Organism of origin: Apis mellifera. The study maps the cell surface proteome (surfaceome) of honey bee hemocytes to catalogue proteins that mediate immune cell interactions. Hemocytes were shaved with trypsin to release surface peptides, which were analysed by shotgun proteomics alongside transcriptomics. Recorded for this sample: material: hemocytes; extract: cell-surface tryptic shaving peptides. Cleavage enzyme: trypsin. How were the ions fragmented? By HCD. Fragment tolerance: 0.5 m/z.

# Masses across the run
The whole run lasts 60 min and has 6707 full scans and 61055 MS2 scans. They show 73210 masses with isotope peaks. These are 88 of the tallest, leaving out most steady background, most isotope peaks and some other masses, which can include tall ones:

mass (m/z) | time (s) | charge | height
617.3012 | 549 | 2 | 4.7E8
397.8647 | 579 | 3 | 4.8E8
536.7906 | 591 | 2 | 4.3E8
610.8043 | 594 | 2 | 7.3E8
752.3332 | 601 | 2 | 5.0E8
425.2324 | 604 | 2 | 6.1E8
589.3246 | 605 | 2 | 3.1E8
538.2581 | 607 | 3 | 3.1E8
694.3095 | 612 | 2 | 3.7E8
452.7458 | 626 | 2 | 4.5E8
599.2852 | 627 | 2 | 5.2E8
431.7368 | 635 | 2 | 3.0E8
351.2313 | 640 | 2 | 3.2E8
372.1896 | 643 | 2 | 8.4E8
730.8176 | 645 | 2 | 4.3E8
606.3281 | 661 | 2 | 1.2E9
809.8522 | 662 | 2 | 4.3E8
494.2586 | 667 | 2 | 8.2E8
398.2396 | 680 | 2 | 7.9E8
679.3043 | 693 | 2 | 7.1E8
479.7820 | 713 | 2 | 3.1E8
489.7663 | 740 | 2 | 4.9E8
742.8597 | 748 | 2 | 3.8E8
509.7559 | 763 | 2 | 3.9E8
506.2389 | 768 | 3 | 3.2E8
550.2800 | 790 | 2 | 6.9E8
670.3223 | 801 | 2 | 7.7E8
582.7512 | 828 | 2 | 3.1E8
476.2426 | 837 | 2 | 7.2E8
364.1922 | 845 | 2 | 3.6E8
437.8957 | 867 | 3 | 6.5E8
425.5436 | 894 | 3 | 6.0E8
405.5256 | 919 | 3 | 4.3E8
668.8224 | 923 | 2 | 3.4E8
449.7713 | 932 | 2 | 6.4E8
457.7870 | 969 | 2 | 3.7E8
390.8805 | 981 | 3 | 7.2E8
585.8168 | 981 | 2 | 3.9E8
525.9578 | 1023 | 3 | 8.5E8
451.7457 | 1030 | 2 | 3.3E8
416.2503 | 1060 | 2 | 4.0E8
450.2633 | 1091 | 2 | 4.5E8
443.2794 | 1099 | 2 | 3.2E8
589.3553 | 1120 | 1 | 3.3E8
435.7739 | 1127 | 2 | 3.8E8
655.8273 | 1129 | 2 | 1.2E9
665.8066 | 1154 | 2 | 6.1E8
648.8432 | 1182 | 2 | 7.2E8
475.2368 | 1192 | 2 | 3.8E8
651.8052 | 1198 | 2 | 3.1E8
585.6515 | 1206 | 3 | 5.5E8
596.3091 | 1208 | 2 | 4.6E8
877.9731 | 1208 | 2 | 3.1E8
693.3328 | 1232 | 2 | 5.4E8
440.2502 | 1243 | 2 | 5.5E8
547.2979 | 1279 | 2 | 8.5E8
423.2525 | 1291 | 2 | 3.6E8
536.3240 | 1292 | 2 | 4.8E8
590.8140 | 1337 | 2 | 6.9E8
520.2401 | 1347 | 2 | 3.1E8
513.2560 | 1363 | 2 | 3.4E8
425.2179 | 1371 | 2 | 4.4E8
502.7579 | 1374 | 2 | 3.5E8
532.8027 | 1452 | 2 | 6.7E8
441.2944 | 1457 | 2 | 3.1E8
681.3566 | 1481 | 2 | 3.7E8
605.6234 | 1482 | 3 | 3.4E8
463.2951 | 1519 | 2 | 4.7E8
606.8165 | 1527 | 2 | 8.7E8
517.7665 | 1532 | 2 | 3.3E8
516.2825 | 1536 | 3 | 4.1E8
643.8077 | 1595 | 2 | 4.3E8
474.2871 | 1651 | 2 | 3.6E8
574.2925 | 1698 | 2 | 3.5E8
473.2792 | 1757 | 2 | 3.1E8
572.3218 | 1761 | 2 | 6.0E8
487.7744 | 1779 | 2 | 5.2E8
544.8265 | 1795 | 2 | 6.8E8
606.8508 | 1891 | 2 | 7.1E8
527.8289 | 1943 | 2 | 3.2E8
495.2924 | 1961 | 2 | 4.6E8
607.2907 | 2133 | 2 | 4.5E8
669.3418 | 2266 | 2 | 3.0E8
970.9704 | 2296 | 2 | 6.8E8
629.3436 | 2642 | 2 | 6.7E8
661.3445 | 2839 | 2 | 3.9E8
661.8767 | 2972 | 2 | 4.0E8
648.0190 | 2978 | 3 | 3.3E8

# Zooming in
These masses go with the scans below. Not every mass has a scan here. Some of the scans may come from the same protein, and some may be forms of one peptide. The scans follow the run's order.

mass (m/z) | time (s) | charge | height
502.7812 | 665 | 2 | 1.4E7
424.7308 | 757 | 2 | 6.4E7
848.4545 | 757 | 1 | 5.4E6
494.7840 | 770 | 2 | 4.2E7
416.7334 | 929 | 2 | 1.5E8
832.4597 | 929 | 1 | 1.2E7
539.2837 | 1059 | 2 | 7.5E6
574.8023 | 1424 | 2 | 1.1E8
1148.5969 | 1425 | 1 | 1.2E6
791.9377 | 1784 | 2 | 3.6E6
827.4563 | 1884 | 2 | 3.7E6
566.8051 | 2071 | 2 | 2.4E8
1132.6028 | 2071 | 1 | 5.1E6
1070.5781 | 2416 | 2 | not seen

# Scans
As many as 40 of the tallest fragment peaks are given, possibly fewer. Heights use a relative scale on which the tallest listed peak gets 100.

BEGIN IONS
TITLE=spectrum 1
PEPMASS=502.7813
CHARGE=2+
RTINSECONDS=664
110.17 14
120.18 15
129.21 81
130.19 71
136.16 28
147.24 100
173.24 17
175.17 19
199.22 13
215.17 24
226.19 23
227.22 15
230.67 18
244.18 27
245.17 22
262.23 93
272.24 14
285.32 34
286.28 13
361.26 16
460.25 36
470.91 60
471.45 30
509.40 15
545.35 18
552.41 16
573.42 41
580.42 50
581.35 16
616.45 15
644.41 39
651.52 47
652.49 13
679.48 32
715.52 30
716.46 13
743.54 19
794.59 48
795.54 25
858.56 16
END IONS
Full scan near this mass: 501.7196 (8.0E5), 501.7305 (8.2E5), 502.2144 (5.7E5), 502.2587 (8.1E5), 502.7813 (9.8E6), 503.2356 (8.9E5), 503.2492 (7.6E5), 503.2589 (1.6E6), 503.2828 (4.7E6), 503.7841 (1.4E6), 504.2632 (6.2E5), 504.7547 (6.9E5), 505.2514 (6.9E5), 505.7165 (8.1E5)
Fragment annotation: 147.24: y1 +K; 262.23: y2 +D; 361.26: y3 +V; 545.35: y5 +LA; 460.25: b4; 230.67: b4(2+); 573.42: b5 +L; 644.41: b6 +A; 743.54: b7 +V; 858.56: b8 +D; 244.18: y2-18; 129.21: a1; 285.32: a3; 616.45: a6
Call: RGVM[Oxidation]LAVDK, 99%

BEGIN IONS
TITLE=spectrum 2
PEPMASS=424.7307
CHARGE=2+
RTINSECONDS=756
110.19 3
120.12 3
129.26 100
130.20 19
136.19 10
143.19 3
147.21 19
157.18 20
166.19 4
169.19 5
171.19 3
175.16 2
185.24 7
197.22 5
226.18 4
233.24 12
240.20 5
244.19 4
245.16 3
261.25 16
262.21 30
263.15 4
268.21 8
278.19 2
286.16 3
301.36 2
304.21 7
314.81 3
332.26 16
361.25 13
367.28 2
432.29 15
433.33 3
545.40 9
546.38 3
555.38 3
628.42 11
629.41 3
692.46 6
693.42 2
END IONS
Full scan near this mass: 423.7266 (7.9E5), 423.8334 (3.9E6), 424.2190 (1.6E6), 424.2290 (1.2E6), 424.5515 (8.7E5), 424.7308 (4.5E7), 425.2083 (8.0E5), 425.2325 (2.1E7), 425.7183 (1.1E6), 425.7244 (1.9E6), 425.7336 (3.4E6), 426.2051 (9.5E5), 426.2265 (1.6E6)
Compared with scan 1, this peptide measures about 156.10 Da lighter. Recurring here: scan 1's y1, y2, y3 and y5. Shifted by that mass: that scan's b4 to 304.21 (b3 here).
Fragment annotation: 147.21: y1 +K; 262.21: y2 +D; 361.25: y3 +V; 432.29: y4 +A; 545.40: y5 +L; 692.46: y6 +M[Oxidation]; 157.18: b2 +GV; 304.21: b3 +M[Oxidation]; 244.19: y2-18; 286.16: b3-18; 129.26: a2; 433.33: y4 13C; 546.38: y5 13C; 693.42: y6 13C
Call: GVM[Oxidation]LAVDK, 99%

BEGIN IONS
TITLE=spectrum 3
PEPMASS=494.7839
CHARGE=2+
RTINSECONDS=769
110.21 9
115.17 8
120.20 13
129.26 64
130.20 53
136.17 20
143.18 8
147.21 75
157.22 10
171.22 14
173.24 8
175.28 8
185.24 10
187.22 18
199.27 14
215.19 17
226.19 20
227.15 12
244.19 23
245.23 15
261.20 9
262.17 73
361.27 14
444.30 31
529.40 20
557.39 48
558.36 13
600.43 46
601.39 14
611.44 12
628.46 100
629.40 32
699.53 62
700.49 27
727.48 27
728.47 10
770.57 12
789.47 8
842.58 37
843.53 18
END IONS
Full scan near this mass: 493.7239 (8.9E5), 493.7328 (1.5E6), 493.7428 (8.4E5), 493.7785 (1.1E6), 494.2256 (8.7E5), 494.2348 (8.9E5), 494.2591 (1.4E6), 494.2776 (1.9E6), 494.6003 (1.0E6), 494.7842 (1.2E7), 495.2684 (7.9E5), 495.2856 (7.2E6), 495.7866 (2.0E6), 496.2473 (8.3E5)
Against scan 1, this peptide measures about 15.99 Da lighter. Shared peaks include that scan's y1, y2 and y3. Shifted by that mass: that scan's b4 to 444.30, b5 to 557.39, b6 to 628.46, b7 to 727.48, b8 to 842.58.
Fragment annotation: 147.21: y1 +K; 262.17: y2 +D; 361.27: y3 +V; 444.30: b4; 557.39: b5 +L; 628.46: b6 +A; 727.48: b7 +V; 842.58: b8 +D; 244.19: y2-18; 611.44: b6-17; 129.26: a1; 529.40: a5; 558.36: b5 13C; 629.40: b6 13C; 728.47: b7 13C; 843.53: b8 13C
Call: RGVMLAVDK, 99%

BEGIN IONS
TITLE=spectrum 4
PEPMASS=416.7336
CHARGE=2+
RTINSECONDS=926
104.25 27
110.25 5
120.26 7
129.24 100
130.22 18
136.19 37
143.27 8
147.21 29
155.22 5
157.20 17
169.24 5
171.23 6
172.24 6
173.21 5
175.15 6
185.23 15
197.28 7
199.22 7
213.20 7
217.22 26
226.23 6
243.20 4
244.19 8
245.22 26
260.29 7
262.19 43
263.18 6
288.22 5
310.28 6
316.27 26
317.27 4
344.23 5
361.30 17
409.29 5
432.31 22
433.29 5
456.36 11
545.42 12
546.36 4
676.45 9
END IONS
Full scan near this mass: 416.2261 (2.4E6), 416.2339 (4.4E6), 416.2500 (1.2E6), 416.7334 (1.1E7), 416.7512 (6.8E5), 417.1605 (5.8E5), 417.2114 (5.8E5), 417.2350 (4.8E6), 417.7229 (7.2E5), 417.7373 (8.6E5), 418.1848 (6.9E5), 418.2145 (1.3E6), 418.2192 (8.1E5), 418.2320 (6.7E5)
Compared with scan 2, the neutral mass is about 15.99 Da lighter. The peaks in common include that scan's b2, y1, y2, y3, y4 and y5. Shifted by that mass: scan 2's b3 to 288.22, y6 to 676.45.
Fragment annotation: 147.21: y1 +K; 262.19: y2 +D; 361.30: y3 +V; 432.31: y4 +A; 545.42: y5 +L; 676.45: y6 +M; 157.20: b2 +GV; 288.22: b3 +M; 244.19: y2-18; 245.22: y2-17; 344.23: y3-17; 129.24: a2; 260.29: a3; 104.25: imm. M; 433.29: y4 13C; 546.36: y5 13C
Call: GVMLAVDK, 99%

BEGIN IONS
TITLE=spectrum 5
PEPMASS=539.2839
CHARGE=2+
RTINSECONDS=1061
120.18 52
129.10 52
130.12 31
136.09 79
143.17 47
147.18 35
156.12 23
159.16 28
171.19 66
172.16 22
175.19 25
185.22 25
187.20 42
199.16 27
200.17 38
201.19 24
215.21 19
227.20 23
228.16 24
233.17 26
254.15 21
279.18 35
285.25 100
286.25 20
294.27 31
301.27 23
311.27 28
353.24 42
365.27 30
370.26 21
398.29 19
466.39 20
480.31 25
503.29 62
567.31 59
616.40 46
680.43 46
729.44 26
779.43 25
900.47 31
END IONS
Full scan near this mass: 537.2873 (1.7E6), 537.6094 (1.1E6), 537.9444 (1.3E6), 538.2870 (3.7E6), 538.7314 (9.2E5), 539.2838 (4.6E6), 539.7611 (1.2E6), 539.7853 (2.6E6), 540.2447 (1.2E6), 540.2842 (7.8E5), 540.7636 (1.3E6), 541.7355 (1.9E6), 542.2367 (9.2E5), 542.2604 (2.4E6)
Fragment annotation: 147.18: y1 +K; 294.27: y2 +M[Oxidation]; 365.27: y3 +A; 480.31: y4 +D; 567.31: y5 +S; 680.43: y6 +I; 171.19: b2 +IG; 285.25: b3 +N; 398.29: b4 +L; 129.10: y1-18; 143.17: a2; 370.26: a4
Call: IGNLISDAM[Oxidation]K, 99%

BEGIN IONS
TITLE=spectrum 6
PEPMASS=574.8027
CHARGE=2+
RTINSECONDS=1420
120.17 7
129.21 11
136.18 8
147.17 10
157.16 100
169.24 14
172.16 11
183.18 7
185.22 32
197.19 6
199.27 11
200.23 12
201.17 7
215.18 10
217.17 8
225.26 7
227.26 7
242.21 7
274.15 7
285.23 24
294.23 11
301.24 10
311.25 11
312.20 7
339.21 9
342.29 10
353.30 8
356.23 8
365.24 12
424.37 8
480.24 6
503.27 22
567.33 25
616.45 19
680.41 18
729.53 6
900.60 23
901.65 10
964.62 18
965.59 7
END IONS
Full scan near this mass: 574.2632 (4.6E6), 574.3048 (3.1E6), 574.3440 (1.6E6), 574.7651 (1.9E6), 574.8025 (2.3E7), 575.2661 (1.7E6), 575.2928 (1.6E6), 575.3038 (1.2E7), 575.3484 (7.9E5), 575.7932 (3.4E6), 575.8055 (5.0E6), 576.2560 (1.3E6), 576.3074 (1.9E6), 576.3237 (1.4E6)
Against scan 5, the neutral mass is about 71.04 Da heavier. Recurring here: scan 5's y1, y2, y3, y4, y5 and y6. Shifted by that mass: scan 5's b2 to 242.21 (b3 here), b3 to 356.23 (b4 here).
Fragment annotation: 147.17: y1 +K; 294.23: y2 +M[Oxidation]; 365.24: y3 +A; 480.24: y4 +D; 567.33: y5 +S; 680.41: y6 +I; 964.62: y9 +GNL; 185.22: b2 +AI; 242.21: b3 +G; 356.23: b4 +N; 129.21: y1-18; 225.26: b3-17; 339.21: b4-17; 157.16: a2; 965.59: y9 13C
Call: AIGNLISDAM[Oxidation]K, 99%

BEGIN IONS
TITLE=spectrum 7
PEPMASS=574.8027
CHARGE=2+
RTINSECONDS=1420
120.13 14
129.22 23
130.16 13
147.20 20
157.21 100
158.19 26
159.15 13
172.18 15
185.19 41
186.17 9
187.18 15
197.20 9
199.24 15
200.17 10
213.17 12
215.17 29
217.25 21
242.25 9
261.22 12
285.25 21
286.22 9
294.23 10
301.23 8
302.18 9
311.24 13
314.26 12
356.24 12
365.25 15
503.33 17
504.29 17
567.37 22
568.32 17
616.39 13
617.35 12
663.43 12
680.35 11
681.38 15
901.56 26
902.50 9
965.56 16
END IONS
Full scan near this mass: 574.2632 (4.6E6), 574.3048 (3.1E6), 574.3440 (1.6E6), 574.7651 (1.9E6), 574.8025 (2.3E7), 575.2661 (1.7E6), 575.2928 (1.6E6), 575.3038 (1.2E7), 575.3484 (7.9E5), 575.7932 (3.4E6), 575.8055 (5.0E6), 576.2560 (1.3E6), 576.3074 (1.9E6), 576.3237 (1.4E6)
The same precursor as scan 6 and at about the same time. The peaks in common include that scan's b2, b3, b4, y1, y2, y3, y5 and y6.
Fragment annotation: 147.20: y1 +K; 294.23: y2 +M[Oxidation]; 365.25: y3 +A; 567.37: y5 +SD; 680.35: y6 +I; 185.19: b2 +AI; 242.25: b3 +G; 356.24: b4 +N; 129.22: y1-18; 663.43: y6-17; 157.21: a2
Call: AIGNLISDAM[Oxidation]K, 99%

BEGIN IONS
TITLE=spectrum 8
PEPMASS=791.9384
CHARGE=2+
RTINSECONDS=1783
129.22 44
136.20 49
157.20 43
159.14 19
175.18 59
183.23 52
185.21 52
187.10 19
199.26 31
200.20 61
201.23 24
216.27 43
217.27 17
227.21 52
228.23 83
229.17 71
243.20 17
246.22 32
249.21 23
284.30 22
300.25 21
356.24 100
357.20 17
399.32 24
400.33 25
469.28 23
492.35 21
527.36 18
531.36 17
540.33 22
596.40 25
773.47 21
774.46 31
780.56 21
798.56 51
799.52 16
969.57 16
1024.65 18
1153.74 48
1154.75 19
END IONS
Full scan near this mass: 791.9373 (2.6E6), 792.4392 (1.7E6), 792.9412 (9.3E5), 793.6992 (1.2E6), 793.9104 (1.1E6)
Fragment annotation: 246.22: y2 +QV; 185.21: b2 +AL; 400.33: b4 +SK; 596.40: b6 +PV; 798.56: b8 +TT; 1024.65: b10 +PE; 1153.74: b11 +E; 228.23: y2-18; 300.25: y3-17; 969.57: y9-18; 780.56: b8-18; 157.20: a2; 469.28: a5; 799.52: b8 13C; 1154.75: b11 13C
Call: ALSKPVTTPEEIAQV, 99%

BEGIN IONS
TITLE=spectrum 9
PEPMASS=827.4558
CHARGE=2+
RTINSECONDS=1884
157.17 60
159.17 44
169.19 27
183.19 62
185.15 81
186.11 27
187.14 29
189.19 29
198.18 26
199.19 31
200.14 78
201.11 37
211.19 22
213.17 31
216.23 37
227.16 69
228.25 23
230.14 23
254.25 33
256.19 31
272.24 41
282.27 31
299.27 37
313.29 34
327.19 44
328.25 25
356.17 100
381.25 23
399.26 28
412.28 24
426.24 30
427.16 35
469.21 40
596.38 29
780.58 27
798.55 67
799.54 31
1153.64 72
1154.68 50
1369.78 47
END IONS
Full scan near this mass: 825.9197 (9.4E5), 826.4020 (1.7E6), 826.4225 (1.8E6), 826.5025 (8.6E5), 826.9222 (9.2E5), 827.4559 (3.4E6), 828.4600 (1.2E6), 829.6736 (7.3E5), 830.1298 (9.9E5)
Against scan 8, the neutral mass is about 71.03 Da heavier. Shared peaks include scan 8's b2, b6, b8 and b11.
Fragment annotation: 189.19: y2 +VA; 185.15: b2 +AL; 272.24: b3 +S; 596.38: b6 +KPV; 798.55: b8 +TT; 1153.64: b11 +PEE; 299.27: y3-18; 254.25: b3-18; 780.58: b8-18; 157.17: a2; 799.54: b8 13C; 1154.68: b11 13C
Call: ALSKPVTTPEEIAQVA, 85%

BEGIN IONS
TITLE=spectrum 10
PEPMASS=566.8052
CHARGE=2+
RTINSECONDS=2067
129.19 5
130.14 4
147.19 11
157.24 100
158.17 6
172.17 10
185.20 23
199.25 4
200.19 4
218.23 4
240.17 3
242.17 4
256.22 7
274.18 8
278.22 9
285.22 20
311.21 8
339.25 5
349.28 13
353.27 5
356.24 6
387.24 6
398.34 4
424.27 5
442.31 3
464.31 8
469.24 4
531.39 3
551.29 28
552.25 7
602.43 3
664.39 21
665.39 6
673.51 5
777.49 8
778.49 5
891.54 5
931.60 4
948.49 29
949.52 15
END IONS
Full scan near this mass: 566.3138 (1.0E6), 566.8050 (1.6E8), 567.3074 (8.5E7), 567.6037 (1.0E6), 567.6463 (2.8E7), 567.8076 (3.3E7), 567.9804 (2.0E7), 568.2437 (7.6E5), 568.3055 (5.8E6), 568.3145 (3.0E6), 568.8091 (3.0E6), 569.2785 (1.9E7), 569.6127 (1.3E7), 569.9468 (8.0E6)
Compared with scan 6, this peptide measures about 15.99 Da lighter. Shared peaks include scan 6's b2, b3, b4 and y1. Moved by the same mass: scan 6's y2 to 278.22, y3 to 349.28, y4 to 464.31, y5 to 551.29, y6 to 664.39.
Fragment annotation: 147.19: y1 +K; 278.22: y2 +M; 349.28: y3 +A; 464.31: y4 +D; 551.29: y5 +S; 664.39: y6 +I; 777.49: y7 +L; 891.54: y8 +N; 948.49: y9 +G; 531.39: y10(2+) +I; 185.20: b2 +AI; 242.17: b3 +G; 356.24: b4 +N; 469.24: b5 +L; 129.19: y1-18; 931.60: y9-17; 339.25: b4-17; 157.24: a2; 552.25: y5 13C; 665.39: y6 13C; 778.49: y7 13C; 949.52: y9 13C
Call: AIGNLISDAMK, 99%

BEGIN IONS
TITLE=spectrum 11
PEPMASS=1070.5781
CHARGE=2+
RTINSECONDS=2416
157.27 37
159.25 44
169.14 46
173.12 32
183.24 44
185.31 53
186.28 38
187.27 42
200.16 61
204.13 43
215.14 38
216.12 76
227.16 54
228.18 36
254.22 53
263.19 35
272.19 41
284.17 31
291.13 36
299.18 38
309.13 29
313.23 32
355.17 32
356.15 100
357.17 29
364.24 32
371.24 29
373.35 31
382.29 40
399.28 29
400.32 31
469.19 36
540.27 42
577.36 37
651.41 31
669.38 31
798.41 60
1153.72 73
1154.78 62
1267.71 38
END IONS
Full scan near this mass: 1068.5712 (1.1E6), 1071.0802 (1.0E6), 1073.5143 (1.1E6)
Relative to scan 9, the neutral mass is about 486.24 Da heavier. Recurring here: that scan's b2, b3, b8 and b11.
Fragment annotation: 204.13: y2 +AN; 291.13: y3 +S; 185.31: b2 +AL; 272.19: b3 +S; 400.32: b4 +K; 798.41: b8; 1153.72: b11 +PEE; 254.22: b3-18; 382.29: b4-18; 157.27: a2; 1154.78: b11 13C
Call: ALSKPVTTPEEIAQVATISAN, 90%

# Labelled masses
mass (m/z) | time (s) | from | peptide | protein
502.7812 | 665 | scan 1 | RGVM[Oxidation]LAVDK | Heat shock protein 60A (A0A7M7R753)
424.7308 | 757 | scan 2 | GVM[Oxidation]LAVDK | Heat shock protein 60A (A0A7M7R753)
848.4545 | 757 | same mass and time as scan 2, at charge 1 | GVM[Oxidation]LAVDK | Heat shock protein 60A (A0A7M7R753)
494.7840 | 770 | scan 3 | RGVMLAVDK | Heat shock protein 60A (A0A7M7R753)
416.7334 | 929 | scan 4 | GVMLAVDK | Heat shock protein 60A (A0A7M7R753)
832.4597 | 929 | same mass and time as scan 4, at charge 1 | GVMLAVDK | Heat shock protein 60A (A0A7M7R753)
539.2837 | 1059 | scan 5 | IGNLISDAM[Oxidation]K | Heat shock protein 60A (A0A7M7R753)
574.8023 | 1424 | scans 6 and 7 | AIGNLISDAM[Oxidation]K | Heat shock protein 60A (A0A7M7R753)
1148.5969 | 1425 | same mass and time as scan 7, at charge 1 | AIGNLISDAM[Oxidation]K | Heat shock protein 60A (A0A7M7R753)
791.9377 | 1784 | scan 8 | ALSKPVTTPEEIAQV | Heat shock protein 60A (A0A7M7R753)
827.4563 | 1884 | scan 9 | ALSKPVTTPEEIAQVA | Heat shock protein 60A (A0A7M7R753)
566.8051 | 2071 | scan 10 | AIGNLISDAMK | Heat shock protein 60A (A0A7M7R753)
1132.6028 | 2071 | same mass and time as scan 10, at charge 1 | AIGNLISDAMK | Heat shock protein 60A (A0A7M7R753)
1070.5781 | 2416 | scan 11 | ALSKPVTTPEEIAQVATISAN | Heat shock protein 60A (A0A7M7R753)

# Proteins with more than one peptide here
- Scans 1, 2, 3, 4, 5, 6, 7, 8, 9, 10 and 11: 7 peptides of Heat shock protein 60A (409384, A0A7M7R753). These scans cover residues 137-145, 152-172 and 176-186 of its 570 residues.